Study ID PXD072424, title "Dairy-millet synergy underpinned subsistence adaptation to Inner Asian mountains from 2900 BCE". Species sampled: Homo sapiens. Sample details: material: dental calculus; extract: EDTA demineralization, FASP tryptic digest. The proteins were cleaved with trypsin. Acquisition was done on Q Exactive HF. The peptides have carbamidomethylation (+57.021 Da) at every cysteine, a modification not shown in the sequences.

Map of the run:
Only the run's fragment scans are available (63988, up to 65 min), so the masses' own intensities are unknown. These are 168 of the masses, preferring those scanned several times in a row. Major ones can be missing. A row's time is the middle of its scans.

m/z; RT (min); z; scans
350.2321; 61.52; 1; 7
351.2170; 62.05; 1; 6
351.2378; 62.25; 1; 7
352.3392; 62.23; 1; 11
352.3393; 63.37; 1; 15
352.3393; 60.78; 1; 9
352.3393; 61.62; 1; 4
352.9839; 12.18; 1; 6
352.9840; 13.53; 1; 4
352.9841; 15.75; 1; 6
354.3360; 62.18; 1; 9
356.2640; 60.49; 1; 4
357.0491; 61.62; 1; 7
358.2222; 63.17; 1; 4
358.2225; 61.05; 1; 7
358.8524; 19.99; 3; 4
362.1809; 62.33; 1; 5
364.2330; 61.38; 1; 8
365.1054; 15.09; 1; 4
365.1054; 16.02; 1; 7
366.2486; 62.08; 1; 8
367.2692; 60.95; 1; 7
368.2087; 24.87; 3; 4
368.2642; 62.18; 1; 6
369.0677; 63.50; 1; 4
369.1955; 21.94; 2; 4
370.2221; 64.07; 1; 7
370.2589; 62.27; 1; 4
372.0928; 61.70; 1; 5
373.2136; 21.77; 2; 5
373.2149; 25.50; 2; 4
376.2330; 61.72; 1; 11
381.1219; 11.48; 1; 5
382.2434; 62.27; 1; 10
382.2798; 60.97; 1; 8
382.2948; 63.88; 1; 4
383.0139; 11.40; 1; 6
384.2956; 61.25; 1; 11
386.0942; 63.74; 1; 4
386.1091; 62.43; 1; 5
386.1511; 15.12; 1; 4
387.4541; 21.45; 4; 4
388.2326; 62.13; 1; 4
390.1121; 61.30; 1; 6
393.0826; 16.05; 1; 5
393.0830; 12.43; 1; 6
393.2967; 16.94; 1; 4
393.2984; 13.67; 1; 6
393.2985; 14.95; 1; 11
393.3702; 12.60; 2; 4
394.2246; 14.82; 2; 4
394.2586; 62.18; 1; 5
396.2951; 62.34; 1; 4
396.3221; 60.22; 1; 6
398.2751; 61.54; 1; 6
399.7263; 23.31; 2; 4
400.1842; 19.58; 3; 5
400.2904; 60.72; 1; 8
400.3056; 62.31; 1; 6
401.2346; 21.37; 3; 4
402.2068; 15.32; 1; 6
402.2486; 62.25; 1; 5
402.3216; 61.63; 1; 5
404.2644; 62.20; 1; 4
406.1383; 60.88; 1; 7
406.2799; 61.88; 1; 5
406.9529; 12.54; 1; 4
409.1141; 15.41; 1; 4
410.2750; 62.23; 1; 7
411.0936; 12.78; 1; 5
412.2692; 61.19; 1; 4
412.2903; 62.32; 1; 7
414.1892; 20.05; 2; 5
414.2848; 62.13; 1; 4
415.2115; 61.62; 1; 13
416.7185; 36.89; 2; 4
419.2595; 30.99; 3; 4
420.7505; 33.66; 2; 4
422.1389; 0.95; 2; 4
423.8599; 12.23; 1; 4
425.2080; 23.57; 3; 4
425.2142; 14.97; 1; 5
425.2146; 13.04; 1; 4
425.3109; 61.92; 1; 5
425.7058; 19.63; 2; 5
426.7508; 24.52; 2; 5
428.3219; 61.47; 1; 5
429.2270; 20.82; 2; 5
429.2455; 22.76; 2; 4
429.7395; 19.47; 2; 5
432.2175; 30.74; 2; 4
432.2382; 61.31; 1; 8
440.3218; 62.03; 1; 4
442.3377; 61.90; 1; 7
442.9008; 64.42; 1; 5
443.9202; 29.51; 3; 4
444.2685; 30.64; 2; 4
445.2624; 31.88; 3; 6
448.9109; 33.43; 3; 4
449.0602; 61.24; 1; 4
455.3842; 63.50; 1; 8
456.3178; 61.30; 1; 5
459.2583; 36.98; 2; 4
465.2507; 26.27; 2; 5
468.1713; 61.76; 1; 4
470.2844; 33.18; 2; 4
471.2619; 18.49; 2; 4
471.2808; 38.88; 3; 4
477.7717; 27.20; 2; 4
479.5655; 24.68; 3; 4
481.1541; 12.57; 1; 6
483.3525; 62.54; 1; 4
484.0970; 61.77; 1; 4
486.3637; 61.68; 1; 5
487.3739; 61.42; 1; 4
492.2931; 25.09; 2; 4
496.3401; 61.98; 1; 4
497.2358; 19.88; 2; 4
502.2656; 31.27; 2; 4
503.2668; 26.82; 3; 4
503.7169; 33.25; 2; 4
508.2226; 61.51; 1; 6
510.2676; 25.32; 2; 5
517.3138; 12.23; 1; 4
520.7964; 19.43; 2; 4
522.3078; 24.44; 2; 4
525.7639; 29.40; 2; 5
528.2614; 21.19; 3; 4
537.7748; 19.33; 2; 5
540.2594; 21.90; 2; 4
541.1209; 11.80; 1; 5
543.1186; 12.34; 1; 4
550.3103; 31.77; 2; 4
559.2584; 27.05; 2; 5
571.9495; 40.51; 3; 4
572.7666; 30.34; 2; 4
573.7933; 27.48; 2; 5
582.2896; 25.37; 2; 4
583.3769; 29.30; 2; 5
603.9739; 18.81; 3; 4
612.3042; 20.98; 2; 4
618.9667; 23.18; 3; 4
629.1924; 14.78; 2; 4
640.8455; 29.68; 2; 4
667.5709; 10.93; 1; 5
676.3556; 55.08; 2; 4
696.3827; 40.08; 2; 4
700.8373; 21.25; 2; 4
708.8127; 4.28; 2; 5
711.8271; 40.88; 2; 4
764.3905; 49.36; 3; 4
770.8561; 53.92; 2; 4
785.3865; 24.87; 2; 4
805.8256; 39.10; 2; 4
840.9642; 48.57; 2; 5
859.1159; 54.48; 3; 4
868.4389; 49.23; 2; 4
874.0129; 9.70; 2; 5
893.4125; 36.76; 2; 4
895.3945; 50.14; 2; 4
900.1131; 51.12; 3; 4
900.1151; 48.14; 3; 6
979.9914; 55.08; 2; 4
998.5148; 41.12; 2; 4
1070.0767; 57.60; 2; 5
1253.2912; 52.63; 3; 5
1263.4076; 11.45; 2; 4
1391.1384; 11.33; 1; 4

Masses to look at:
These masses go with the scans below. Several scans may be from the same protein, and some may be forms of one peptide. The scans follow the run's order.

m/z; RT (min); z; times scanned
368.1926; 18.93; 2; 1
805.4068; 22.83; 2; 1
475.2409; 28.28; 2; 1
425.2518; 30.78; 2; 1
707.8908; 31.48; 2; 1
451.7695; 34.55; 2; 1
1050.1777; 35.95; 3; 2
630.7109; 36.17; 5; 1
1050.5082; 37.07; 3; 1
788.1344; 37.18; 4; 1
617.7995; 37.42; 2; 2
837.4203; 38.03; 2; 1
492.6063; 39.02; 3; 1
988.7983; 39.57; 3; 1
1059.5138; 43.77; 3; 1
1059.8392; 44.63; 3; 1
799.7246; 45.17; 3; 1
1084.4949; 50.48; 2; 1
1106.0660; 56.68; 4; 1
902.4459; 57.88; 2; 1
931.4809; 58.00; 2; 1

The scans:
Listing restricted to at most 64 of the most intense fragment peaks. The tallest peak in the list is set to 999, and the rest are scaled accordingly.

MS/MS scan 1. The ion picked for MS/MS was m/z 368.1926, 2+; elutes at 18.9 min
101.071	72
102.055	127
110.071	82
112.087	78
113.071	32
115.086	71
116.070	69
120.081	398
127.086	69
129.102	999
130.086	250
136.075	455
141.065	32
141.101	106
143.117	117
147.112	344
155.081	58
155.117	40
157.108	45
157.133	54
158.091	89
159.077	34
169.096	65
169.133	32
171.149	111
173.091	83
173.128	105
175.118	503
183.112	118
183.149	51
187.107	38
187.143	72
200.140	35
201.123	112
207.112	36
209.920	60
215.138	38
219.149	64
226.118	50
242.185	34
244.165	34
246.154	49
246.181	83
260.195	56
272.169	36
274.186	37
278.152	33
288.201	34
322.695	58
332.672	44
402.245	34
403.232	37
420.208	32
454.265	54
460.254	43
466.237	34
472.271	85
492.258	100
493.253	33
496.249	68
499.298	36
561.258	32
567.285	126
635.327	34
Sequences that fit:
1. GAFGEVR	0.55
2. none of these	0.45
Labelled peaks: y1 175.118, Imm-F 120.081, Imm-E 102.055, y1-NH3 158.091, Imm-R-NH3 112.087, a2 101.071, y1-H2O 157.108, y4 460.254, y3 403.232, y2 274.186, b6 561.258

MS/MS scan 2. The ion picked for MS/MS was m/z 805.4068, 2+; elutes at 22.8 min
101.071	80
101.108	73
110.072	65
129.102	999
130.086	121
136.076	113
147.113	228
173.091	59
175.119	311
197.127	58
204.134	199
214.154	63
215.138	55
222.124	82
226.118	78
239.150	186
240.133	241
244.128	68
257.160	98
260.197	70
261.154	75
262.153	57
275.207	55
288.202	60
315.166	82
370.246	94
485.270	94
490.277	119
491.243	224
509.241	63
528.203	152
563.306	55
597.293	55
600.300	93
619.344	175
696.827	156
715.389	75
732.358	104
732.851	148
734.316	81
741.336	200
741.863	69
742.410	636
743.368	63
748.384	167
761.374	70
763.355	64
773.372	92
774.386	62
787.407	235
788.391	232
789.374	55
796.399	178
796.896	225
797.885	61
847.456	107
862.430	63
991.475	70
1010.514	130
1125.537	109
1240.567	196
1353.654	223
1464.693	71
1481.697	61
Sequences that fit:
1. KQIN(+0.98)DYVEKGTQ(+0.98)GK	0.99
From: Alpha-1-antitrypsin (SERPINA1, P01009)
Labelled peaks: y1-H2O 129.102, b2-NH3 240.133, y1 147.113, precursor-NH3++ 796.896, y5 491.243, y12 1353.654, y2 204.134, y11 1240.567, b2-H2O 239.150, precursor-H2O++ 796.399, y6 619.344, y7 748.384, y13-NH3++ 732.851, y9 1010.514, y1-NH3 130.086, Imm-Y 136.076, y10 1125.537, y8 847.456, b13++ 732.358, b2 257.160, b3 370.246, b4 485.270, b5 600.300, y3-H2O 315.166, Imm-Q 101.071, a1 101.108, y13-NH3 1464.693, b8 991.475, b6 763.355, b7 862.430, y13 1481.697

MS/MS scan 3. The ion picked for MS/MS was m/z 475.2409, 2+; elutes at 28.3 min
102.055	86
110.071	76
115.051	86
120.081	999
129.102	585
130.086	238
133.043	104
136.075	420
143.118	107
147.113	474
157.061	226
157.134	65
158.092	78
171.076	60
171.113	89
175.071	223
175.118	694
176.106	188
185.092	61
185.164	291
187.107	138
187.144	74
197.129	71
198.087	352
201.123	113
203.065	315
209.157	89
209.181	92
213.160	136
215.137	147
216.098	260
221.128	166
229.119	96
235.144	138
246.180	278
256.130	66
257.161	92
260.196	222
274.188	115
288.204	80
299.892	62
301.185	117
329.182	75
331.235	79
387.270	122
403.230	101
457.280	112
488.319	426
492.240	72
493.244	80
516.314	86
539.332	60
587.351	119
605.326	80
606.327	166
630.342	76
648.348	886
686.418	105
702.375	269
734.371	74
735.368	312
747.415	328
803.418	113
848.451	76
Sequences that fit:
1. SN(+0.98)VCTLVR	0.98
From: Neutrophil elastase (ELANE, P08246)
Labelled peaks: y5 648.348, y1 175.118, y4 488.319, y6 747.415, b2 203.065, a2 175.071, y3 387.270, y2 274.188, Imm-C(cam) 133.043, y2-NH3 257.161, y1-NH3 158.092, y5-H2O 630.342

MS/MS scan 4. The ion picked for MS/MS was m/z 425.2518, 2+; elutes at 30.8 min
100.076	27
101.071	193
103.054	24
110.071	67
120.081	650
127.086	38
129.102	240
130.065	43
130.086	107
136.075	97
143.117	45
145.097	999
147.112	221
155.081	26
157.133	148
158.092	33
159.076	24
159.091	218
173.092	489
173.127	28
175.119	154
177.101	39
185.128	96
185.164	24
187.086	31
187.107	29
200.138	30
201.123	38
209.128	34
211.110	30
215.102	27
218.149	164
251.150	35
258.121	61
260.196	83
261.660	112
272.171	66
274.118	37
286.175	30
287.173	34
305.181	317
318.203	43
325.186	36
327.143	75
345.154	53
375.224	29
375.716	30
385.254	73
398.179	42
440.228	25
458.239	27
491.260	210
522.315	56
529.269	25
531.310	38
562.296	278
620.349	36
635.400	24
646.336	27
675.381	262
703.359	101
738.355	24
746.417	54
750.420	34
Sequences that fit:
1. VDLHLPR	0.90
Labelled peaks: b6 675.381, y1 175.119, y4++ 261.660, y3 385.254, Imm-H 110.071, y2 272.171, y4 522.315, y5++ 318.203, y6 750.420, y1-NH3 158.092, y6++ 375.716, a2 187.107, b2 215.102, y5 635.400

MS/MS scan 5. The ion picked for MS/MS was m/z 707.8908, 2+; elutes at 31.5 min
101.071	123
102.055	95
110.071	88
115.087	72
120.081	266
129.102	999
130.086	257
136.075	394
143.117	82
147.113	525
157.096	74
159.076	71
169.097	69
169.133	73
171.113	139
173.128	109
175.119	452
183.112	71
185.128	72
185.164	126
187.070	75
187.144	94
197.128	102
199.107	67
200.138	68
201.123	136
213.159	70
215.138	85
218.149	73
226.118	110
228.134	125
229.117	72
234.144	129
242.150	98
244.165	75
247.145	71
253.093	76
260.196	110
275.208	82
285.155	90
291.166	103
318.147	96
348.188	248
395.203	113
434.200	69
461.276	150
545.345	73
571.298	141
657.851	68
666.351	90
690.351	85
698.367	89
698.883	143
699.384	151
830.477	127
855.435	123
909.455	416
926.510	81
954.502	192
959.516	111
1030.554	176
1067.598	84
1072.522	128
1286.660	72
Sequences that fit:
1. GIGITEFHVLNSK	0.99
From: Leucine-rich repeat transmembrane protein CCDC168 (CCDC168, Q8NDH2)
Labelled peaks: y1-H2O 129.102, y1 147.113, Imm-F 120.081, y1-NH3 130.086, y3 348.188, b9 954.502, precursor-H2O++ isotope 699.384, y4 461.276, precursor-H2O++ 698.883, b2 171.113, y2 234.144, b3 228.134, b8 855.435, Imm-E 102.055, Imm-H 110.071, a2 143.117, a9 926.510, a3 200.138

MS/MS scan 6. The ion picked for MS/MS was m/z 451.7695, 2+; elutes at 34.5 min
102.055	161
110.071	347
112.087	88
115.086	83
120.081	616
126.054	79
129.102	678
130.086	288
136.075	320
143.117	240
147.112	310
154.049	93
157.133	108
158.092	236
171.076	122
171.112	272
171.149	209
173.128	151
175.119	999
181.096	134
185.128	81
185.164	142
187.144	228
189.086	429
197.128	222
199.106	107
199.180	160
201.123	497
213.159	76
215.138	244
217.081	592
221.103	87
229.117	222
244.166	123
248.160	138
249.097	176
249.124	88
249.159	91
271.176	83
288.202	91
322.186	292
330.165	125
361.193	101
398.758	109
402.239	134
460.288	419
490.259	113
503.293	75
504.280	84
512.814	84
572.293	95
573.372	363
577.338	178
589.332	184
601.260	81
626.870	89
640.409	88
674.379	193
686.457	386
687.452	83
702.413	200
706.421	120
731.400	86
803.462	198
Sequences that fit:
1. Q(+0.98)SLLTAIR	0.85
2. none of these	0.15
From: Cordon-bleu protein-like 1 (COBLL1, Q53SF7)
Labelled peaks: y1 175.119, b2 217.081, a2 189.086, y4 460.288, y6 686.457, y5 573.372, y1-NH3 158.092, a1 102.055, b3 330.165, y2 288.202, Imm-R-NH3 112.087, y2-NH3 271.176

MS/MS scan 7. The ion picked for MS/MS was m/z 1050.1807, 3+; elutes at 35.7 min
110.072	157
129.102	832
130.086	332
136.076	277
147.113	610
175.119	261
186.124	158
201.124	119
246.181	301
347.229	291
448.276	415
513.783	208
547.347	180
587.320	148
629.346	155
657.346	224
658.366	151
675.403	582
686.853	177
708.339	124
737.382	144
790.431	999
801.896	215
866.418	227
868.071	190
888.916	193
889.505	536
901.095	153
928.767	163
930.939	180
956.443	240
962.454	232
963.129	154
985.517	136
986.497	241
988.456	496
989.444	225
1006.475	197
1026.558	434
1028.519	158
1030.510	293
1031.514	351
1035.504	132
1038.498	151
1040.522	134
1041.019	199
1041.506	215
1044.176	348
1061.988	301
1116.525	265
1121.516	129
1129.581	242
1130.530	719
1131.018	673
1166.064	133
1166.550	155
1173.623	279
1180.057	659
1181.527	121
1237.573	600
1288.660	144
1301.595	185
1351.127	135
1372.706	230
Sequences that fit:
1. GKWERPFEVKDTEEEDFHVDQVTTVK	0.99
From: Alpha-1-antitrypsin (SERPINA1, P01009)
Labelled peaks: y7 790.431, y1-H2O 129.102, b18++ 1130.530, b19++ 1180.057, y1 147.113, b20++ 1237.573, y6 675.403, y8 889.505, b16++ 988.456, y9 1026.558, y4 448.276, b8 isotope 1031.514, precursor-H2O+++ 1044.176, y1-NH3 130.086, b17++ 1061.988, y2 246.181, b8 1030.510, y3 347.229, y10 1173.623, b9 1129.581, b11 1372.706, b14++ 866.418, b5 657.346, b13++ 801.896, y9++ 513.783, y15++ 888.916, b21++ 1301.595, y5 547.347, b15++ 930.939, b11++ 686.853, b2 186.124, Imm-H 110.072, b10++ 629.346, y10++ 587.320, b12++ 737.382, y11 1288.660, b22++ 1351.127, b18-H2O++ 1121.516, internal-VT 201.124

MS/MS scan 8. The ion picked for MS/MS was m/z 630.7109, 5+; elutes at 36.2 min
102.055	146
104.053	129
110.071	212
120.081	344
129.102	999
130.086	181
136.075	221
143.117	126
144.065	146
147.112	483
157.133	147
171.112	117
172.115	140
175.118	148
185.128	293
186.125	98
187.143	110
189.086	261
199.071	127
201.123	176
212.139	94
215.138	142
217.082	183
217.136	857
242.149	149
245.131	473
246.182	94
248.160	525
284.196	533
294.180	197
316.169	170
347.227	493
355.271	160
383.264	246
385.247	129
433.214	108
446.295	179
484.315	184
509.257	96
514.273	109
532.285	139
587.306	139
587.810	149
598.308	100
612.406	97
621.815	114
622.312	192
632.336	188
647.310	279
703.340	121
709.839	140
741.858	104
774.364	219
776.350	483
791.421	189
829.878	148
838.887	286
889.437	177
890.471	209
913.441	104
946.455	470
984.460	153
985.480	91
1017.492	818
Against scan 7, this peptide measures about 1.00 Da heavier. Shared peaks include that scan's b2, y1, y2 and y3. Shifted by that mass, divided by the ion's charge: that scan's y7 to 791.421, y9++ to 514.273, y10++ to 587.810.
Sequences that fit:
1. GKWERPFEVKDTEEEDFHVDQ(+0.98)VTTVK	0.85
2. none of these	0.15
From: Alpha-1-antitrypsin (SERPINA1, P01009)
Labelled peaks: y1-H2O 129.102, y3 347.227, y1 147.112, Imm-F 120.081, y14++ 838.887, y13++ 774.364, Imm-H 110.071, y8 890.471, y7 791.421, y1-NH3 130.086, y10++ 587.810, y14-H2O++ 829.878, Imm-E 102.055, y12++ 709.839, y9++ 514.273, b2 186.125, y2 246.182

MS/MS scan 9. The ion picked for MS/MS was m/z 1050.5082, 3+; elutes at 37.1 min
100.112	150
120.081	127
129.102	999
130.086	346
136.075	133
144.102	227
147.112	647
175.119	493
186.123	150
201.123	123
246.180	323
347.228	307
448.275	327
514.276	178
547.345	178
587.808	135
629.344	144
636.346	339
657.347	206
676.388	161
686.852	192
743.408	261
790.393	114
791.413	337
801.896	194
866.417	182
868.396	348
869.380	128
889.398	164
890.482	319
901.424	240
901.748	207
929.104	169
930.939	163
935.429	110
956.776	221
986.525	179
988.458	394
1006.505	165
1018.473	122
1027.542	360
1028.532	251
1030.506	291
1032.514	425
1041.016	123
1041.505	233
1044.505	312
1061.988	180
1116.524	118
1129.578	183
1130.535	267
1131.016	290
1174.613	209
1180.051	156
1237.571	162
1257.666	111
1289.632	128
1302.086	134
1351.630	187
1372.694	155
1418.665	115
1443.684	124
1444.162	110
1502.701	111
Same neutral mass as scan 8, at another charge. Shared peaks include scan 8's b2, y1, y2, y3, y7, y8, y9++ and y10++.
Sequences that fit:
1. GKWERPFEVKDTEEEDFHVDQ(+0.98)VTTVK	0.99
From: Alpha-1-antitrypsin (SERPINA1, P01009)
Labelled peaks: y1-H2O 129.102, y1 147.112, b16++ 988.458, y9 1027.542, y1-NH3 130.086, y7 791.413, y4 448.275, y2 246.180, y8 890.482, precursor-H2O+++ 1044.505, y3 347.228, b8 1030.506, y10 1174.613, b5 657.347, b13++ 801.896, b11++ 686.852, b22++ 1351.630, b9 1129.578, b14++ 866.417, b17++ 1061.988, y9++ 514.276, y5 547.345, y15++ 889.398, b15++ 930.939, b20++ 1237.571, y6 676.388, b19++ 1180.051, b11 1372.694, b2 186.123, b10++ 629.344, y10++ 587.808, b21++ 1302.086, y11 1289.632, Imm-F 120.081, internal-VT 201.123, y19-NH3++ 1116.524, y12 1418.665, b10 1257.666, b24-NH3++ 1444.162

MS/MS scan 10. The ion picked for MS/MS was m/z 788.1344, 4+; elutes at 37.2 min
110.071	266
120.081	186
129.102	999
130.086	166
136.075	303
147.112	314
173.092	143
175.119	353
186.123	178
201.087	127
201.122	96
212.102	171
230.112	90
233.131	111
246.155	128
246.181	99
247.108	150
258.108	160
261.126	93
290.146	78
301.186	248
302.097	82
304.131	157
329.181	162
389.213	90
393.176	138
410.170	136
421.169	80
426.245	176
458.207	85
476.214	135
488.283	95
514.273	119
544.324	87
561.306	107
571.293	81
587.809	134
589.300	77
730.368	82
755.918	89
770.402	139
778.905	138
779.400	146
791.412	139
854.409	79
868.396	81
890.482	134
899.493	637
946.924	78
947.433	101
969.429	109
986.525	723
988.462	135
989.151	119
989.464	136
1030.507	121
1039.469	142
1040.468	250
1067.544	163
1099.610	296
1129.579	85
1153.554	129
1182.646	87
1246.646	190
Same neutral mass as scan 9, at another charge and at about the same time. Recurring here: scan 9's b9, b16++, y1, y2, y7, y8, y9++ and y10++.
Sequences that fit:
1. GKWERPFEVKDTEEEDFHVDQ(+0.98)VTTVK	0.85
2. none of these	0.15
From: Alpha-1-antitrypsin (SERPINA1, P01009)
Labelled peaks: y1-H2O 129.102, y1 147.112, Imm-H 110.071, Imm-F 120.081, b2 186.123, y1-NH3 130.086, b5++ 329.181, y7 791.412, b16++ 988.462, y8 890.482, y10++ 587.809, b8 1030.507, y9++ 514.273, y16++ isotope 947.433, y2 246.181, b9 1129.579, b21+++ 868.396, y16++ 946.924

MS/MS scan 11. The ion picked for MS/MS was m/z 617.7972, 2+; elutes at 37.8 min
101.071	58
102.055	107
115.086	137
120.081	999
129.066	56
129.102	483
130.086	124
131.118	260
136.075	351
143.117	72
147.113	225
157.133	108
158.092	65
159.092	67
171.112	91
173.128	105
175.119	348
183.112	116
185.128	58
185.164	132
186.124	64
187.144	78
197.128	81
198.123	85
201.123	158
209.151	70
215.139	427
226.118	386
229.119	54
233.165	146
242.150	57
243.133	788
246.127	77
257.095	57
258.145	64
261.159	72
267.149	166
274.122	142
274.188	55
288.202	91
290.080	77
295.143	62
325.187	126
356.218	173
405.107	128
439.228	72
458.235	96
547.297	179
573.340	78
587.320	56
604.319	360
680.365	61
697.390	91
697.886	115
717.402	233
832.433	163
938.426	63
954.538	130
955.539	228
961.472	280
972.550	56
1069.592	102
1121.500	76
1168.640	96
Sequences that fit:
1. LCQ(+0.98)DLGPGAFR	0.99
From: Alpha-2-antiplasmin (SERPINF2, P08697)
Labelled peaks: Imm-F 120.081, internal-PGA 226.118, y6 604.319, y1 175.119, y9 961.472, y7 717.402, y5 547.297, y8 832.433, b2 274.122, internal-CQ(+0.98)D 405.107, internal-LGPG 325.187, a2 246.127, y10 1121.500, y1-NH3 158.092

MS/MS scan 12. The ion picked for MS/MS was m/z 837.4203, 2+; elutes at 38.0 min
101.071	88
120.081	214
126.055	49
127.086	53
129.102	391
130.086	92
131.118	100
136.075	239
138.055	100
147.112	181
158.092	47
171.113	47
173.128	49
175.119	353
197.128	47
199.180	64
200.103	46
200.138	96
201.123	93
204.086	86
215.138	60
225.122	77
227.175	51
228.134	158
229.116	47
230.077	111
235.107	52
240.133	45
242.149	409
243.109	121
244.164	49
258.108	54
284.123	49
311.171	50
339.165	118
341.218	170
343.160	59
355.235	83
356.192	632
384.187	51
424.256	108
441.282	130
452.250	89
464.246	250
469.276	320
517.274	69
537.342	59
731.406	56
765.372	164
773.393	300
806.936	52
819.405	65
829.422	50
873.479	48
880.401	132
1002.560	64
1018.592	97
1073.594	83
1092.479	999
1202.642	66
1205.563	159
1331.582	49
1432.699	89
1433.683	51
Sequences that fit:
1. IQNLLPDDSVDSTTR	0.99
From: Serpin B10 (SERPINB10, P48595)
Labelled peaks: y10 1092.479, b3 356.192, b2 242.149, y1 175.119, b4 469.276, y4 464.246, internal-NLL 341.218, y7 765.372, y11 1205.563, internal-NL 228.134, y8 880.401, a4 441.282, internal-QN 243.109, b3-NH3 339.165, internal-NL-CO 200.138, b4-NH3 452.250, y13 1432.699, Imm-Q 101.071, b2-NH3 225.122, internal-LL-CO 199.180, internal-LL 227.175, y1-NH3 158.092

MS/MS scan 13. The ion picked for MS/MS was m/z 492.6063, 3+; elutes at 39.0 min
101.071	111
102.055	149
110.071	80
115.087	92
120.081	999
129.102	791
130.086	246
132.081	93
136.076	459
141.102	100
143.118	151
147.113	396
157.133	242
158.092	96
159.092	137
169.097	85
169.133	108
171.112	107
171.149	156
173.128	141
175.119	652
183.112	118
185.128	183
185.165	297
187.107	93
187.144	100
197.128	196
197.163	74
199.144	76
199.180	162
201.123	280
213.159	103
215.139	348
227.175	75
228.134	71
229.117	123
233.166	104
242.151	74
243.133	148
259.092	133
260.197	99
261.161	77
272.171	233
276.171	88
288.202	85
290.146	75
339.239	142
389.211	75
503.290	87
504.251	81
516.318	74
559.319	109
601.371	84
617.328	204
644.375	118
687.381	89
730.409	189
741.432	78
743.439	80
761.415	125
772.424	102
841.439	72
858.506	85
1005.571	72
Sequences that fit:
1. IEEVFKEVQNLK	0.99
From: Fibroleukin (FGL2, Q14314)
Labelled peaks: Imm-F 120.081, y1-H2O 129.102, y1 147.113, a2 215.139, y1-NH3 130.086, y6 730.409, Imm-E 102.055, b2 243.133, Imm-Q 101.071, y2 260.197, y8++ 503.290, y7 858.506, y5 601.371, y8 1005.571

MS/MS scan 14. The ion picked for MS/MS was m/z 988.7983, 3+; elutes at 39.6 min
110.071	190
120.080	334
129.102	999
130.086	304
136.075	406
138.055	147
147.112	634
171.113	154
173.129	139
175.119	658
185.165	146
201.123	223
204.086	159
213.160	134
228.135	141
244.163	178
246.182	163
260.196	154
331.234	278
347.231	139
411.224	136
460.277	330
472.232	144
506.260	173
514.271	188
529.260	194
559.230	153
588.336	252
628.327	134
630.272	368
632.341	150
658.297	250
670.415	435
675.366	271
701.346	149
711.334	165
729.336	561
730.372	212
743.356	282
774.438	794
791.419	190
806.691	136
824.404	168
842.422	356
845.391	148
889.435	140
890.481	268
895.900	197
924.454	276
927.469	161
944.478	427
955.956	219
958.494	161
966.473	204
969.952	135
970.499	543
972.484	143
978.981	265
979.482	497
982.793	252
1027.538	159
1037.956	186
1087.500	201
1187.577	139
Relative to scan 9, the neutral mass is about 185.13 Da lighter. Shared peaks include that scan's y1, y2, y3, y7, y8, y9 and y9++. Shifted by that mass, divided by the ion's charge: scan 9's b8 to 845.391 (b6 here), b11 to 1187.577 (b9 here), b16++ to 895.900 (b14++ here), b19++ to 1087.500 (b17++ here).
Sequences that fit:
1. WERPFEVKDTEEEDFHVDQ(+0.98)VTTVK	0.85
2. none of these	0.15
From: Alpha-1-antitrypsin (SERPINA1, P01009)
Labelled peaks: y1-H2O 129.102, y1 147.112, b7 944.478, Imm-F 120.080, y1-NH3 130.086, y8 890.481, precursor-H2O+++ 982.793, b17++ 1087.500, b14++ 895.900, Imm-H 110.071, y7 791.419, y9++ 514.271, b16++ 1037.956, y2 246.182, y9 1027.538, b6 845.391, b3 472.232, b9 1187.577, y3 347.231

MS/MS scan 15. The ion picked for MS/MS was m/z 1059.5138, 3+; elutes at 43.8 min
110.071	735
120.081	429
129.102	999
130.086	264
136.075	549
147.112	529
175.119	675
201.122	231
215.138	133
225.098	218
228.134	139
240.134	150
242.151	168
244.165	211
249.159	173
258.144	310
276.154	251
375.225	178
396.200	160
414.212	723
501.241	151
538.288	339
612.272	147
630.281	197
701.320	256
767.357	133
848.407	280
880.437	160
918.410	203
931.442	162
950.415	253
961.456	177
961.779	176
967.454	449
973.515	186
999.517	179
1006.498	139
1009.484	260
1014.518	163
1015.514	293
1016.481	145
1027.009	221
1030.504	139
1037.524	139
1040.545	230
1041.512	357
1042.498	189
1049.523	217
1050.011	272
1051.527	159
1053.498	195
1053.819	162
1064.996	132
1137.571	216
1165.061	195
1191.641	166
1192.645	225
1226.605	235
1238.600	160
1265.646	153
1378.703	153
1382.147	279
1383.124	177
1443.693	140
Sequences that fit:
1. LYHSEAFTVNFGDTEEAKKQ(+0.98)INDYVEK	0.98
From: Alpha-1-antitrypsin (SERPINA1, P01009)
Labelled peaks: y1-H2O 129.102, Imm-H 110.071, b3 414.212, Imm-Y 136.075, y1 147.112, y25+++ 967.454, Imm-F 120.081, y4 538.288, y2-H2O 258.144, b7 848.407, y24++ 1382.147, y1-NH3 130.086, y8 1009.484, b6 701.320, y2 276.154, internal-TV 201.122, internal-HS 225.098, y9 1137.571, b5 630.281, y20++ 1165.061, precursor-H2O+++ 1053.498, y3 375.225, a2 249.159, b8-H2O 931.442, precursor-NH3+++ 1053.819, b3-H2O 396.200, y7 880.437, y21++ 1238.600, b4 501.241, b5-H2O 612.272, internal-IN 228.134, b9-H2O 1030.504, y6 767.357, y18++ 1064.996

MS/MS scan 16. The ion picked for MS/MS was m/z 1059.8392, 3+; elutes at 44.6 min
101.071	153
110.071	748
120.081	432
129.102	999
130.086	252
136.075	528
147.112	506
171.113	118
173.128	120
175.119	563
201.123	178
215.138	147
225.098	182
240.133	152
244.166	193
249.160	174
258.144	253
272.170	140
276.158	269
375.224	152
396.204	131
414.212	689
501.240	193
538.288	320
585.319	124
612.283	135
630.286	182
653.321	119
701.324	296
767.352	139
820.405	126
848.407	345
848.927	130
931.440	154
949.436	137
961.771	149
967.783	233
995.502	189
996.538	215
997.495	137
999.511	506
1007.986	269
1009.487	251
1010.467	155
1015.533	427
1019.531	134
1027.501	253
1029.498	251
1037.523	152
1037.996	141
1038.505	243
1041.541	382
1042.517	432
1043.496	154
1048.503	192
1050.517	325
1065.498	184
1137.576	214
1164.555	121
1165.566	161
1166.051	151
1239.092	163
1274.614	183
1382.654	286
Compared with scan 15, the neutral mass is about 0.98 Da heavier. Recurring here: scan 15's b7, y1, y2, y3, y4, y6, y8 and y9. Shifted by that mass, divided by the ion's charge: that scan's y18++ to 1065.498, y20++ to 1165.566, y21++ to 1239.092, y24++ to 1382.654, y25+++ to 967.783.
Sequences that fit:
1. LYHSEAFTVN(+0.98)FGDTEEAKKQ(+0.98)INDYVEK	0.85
2. LYHSEAFTVN(+0.98)FGDTEEAKKQIN(+0.98)DYVEK	0.10
The peaks do not settle the modification site.
From: Alpha-1-antitrypsin (SERPINA1, P01009)
Labelled peaks (top candidate): y1-H2O 129.102, Imm-H 110.071, b3 414.212, Imm-Y 136.075, y1 147.112, Imm-F 120.081, b7 848.407, y4 538.288, b6 701.324, y24++ 1382.654, y2 276.158, y17++ 1007.986, y2-H2O 258.144, y1-NH3 130.086, y8 1009.487, y25+++ 967.783, y9 1137.576, b4 501.240, b9 1048.503, y18++ 1065.498, y22++ 1274.614, b5 630.286, internal-HS 225.098, internal-TV 201.123, a2 249.160, y21++ 1239.092, y20++ 1165.566, b8-H2O 931.440, y3 375.224, y6 767.352, b8 949.436, b5-H2O 612.283, b3-H2O 396.204, a7 820.405, internal-TV-CO 173.128, y5 653.321

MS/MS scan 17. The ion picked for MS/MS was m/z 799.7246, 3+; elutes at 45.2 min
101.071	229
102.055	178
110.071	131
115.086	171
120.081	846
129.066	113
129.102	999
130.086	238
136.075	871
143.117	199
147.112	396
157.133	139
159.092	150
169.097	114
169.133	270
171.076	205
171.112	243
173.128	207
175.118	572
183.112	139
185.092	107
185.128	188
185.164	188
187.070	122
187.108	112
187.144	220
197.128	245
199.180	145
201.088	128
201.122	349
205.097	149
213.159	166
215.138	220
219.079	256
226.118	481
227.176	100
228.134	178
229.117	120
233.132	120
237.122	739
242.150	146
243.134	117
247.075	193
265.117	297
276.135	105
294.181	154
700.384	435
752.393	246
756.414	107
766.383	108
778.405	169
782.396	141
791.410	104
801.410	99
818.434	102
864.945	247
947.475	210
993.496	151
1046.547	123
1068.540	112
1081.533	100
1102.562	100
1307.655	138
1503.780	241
Sequences that fit:
1. TYFGAEPQPVNFVEASDQ(+0.98)IRK	0.80
2. none of these	0.20
From: Serpin B10 (SERPINB10, P48595), if the peptide is right
Labelled peaks: y1-H2O 129.102, Imm-Y 136.075, Imm-F 120.081, a2 237.122, y1 147.112, b2 265.117, y15++ 864.945, y13++ 752.393, y13 1503.780, y1-NH3 130.086, Imm-Q 101.071, y8 947.475, Imm-E 102.055, y18++ 993.496, y11 1307.655, y9 1046.547, internal-FGA 276.135, y7 818.434, y7-NH3 801.410

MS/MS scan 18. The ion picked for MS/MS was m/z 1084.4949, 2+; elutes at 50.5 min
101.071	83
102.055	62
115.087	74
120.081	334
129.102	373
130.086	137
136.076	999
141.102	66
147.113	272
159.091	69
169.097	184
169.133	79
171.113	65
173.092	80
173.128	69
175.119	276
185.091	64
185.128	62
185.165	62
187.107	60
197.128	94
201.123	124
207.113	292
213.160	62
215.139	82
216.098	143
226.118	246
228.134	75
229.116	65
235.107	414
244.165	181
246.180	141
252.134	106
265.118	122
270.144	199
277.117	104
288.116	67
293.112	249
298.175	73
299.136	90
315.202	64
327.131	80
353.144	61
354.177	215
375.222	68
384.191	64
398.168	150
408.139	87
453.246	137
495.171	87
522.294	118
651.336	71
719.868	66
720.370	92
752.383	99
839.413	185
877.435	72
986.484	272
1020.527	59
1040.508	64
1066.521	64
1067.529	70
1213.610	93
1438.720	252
Sequences that fit:
1. AYYEN(+0.98)SPQQVFSTEFEVK picked at isotope +1	0.90
From: Complement C3 (C3, P01024)
Labelled peaks: Imm-Y 136.076, b2 235.107, y1-H2O 129.102, Imm-F 120.081, a2 207.113, y1 147.113, y8 986.484, y12 1438.720, internal-YE 293.112, internal-PQ 226.118, internal-PQQ 354.177, y7 839.413, b3 398.168, y2 246.180, y1-NH3 130.086, internal-PQQV 453.246, internal-EV-CO 201.123, internal-YE-CO 265.118, y4 522.294, internal-EF 277.117, y6 752.383, y10 1213.610, y12++ isotope 720.370, internal-YY-CO 299.136, internal-YEN(+0.98) 408.139, internal-YEN(+0.98)S 495.171, Imm-Q 101.071, internal-YY 327.131, internal-QV 228.134, y5 651.336, y9-H2O 1067.529, y3 375.222, y12++ 719.868, internal-EV 229.116, internal-SP 185.091, Imm-E 102.055

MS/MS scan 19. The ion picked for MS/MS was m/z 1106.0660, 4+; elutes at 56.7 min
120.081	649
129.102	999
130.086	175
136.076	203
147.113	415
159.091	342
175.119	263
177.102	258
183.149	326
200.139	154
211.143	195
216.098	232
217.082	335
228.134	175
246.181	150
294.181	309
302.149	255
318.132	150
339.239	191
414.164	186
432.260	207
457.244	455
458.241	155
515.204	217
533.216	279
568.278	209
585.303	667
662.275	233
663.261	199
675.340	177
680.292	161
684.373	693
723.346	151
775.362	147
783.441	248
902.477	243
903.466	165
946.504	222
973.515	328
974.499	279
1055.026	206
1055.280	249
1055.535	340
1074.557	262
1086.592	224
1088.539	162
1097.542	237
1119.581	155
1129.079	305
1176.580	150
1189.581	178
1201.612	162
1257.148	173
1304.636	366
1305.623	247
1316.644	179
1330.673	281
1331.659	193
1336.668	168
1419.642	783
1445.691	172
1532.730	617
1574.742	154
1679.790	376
Sequences that fit:
1. GFPIKEDFLEQSEQLFGAKPVSLTGKQ(+0.98)EDDLANINQ(+0.98)WVK	0.40
2. GFPIKEDFLEQSEQLFGAKPVSLTGKQ(+0.98)EDDLANIN(+0.98)QWVK	0.40
3. none of these	0.20
The peaks do not settle the modification site.
From: Alpha-2-antiplasmin (SERPINF2, P08697), if the peptide is right
Labelled peaks (top candidate): y1-H2O 129.102, Imm-F 120.081, y1 147.113, b11 1304.636, Imm-W 159.091, y8 973.515, y20++ 1129.079, y24++ 1330.673, b19-NH3++ 1074.557, a2 177.102, b3 302.149, y7 902.477, y9 1086.592, y14+++ 568.278, y3 432.260, internal-PIK 339.239, y11 1316.644, y5 675.340, y1-NH3 130.086, y23++ 1257.148, y12 1445.691, y10 1201.612, y13 1574.742, y12++ 723.346, b10 1176.580, y2 246.181

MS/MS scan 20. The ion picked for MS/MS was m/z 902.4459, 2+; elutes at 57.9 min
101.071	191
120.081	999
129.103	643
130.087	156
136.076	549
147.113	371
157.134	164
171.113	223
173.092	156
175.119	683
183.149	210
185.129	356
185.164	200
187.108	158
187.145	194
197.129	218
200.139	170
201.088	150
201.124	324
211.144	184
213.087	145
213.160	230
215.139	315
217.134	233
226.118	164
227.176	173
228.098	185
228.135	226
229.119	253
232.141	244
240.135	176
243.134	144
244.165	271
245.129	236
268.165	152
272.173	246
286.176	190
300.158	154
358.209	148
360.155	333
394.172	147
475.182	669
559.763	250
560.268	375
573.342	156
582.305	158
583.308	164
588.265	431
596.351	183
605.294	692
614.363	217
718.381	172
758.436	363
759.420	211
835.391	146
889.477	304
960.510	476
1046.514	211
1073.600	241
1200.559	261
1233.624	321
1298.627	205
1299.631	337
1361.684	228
Sequences that fit:
1. LGN(+0.98)GVQCLAMGWGLLGR picked at isotope +1	0.75
2. LGN(+0.98)GVQ(+0.98)CLAMGWGLLGR	0.15
Deamidation and a 13C precursor both add about 1 Da.
From: Neutrophil elastase (ELANE, P08246)
Labelled peaks (top candidate): y1 175.119, y9 960.510, y7 758.436, y11 1233.624, y8 889.477, y2 232.141, y10 1073.600, y12 1361.684, b2 171.113, Imm-Q 101.071

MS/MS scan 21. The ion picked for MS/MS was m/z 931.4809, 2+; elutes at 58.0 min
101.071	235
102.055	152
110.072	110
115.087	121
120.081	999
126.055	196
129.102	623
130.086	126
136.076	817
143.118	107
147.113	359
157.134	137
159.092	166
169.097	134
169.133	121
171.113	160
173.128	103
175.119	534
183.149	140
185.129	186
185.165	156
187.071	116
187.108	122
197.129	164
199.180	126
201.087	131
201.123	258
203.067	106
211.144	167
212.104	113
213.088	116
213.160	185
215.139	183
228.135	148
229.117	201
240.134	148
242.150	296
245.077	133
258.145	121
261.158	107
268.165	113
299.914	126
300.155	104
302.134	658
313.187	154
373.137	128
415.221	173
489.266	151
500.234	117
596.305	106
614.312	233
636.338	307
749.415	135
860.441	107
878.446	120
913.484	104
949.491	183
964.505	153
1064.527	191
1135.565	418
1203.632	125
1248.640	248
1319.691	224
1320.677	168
Sequences that fit: unknown

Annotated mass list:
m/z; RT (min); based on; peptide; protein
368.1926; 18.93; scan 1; GAFGEVR (uncertain); -
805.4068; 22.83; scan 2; KQIN(+0.98)DYVEKGTQ(+0.98)GK; SERPINA1
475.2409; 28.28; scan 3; SN(+0.98)VCTLVR; ELANE
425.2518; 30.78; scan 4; VDLHLPR; -
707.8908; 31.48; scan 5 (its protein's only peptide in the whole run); GIGITEFHVLNSK; CCDC168 (rests on one peptide)
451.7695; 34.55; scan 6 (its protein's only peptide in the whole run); Q(+0.98)SLLTAIR; COBLL1 (rests on one peptide)
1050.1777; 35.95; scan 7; GKWERPFEVKDTEEEDFHVDQVTTVK; SERPINA1
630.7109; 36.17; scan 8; GKWERPFEVKDTEEEDFHVDQ(+0.98)VTTVK; SERPINA1
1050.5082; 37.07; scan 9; GKWERPFEVKDTEEEDFHVDQ(+0.98)VTTVK; SERPINA1
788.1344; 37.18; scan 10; GKWERPFEVKDTEEEDFHVDQ(+0.98)VTTVK; SERPINA1
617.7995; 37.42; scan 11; LCQ(+0.98)DLGPGAFR; SERPINF2
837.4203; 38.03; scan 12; IQNLLPDDSVDSTTR; SERPINB10
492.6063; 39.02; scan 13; IEEVFKEVQNLK; FGL2
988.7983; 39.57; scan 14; WERPFEVKDTEEEDFHVDQ(+0.98)VTTVK; SERPINA1
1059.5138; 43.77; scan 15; LYHSEAFTVNFGDTEEAKKQ(+0.98)INDYVEK; SERPINA1
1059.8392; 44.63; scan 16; LYHSEAFTVN(+0.98)FGDTEEAKKQ(+0.98)INDYVEK (site uncertain); SERPINA1
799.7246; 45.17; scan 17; TYFGAEPQPVNFVEASDQ(+0.98)IRK (uncertain); SERPINB10, if the peptide is right
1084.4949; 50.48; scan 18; AYYEN(+0.98)SPQQVFSTEFEVK picked at isotope +1; C3
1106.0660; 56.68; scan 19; GFPIKEDFLEQSEQLFGAKPVSLTGKQ(+0.98)EDDLANINQ(+0.98)WVK (only a guess); SERPINF2, if the peptide is right
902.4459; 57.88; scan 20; LGN(+0.98)GVQCLAMGWGLLGR picked at isotope +1 (uncertain); ELANE
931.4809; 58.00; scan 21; no label; -

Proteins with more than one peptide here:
- Scans 2, 7, 8, 9, 10, 14, 15 and 16: 4 peptides of Alpha-1-antitrypsin (SERPINA1, P01009). These scans cover residues 161-192 and 216-241 of its 418 residues.
- Scans 3 and 20: 2 peptides of Neutrophil elastase (ELANE, P08246). These scans cover residues 145-161 and 184-191 of its 267 residues.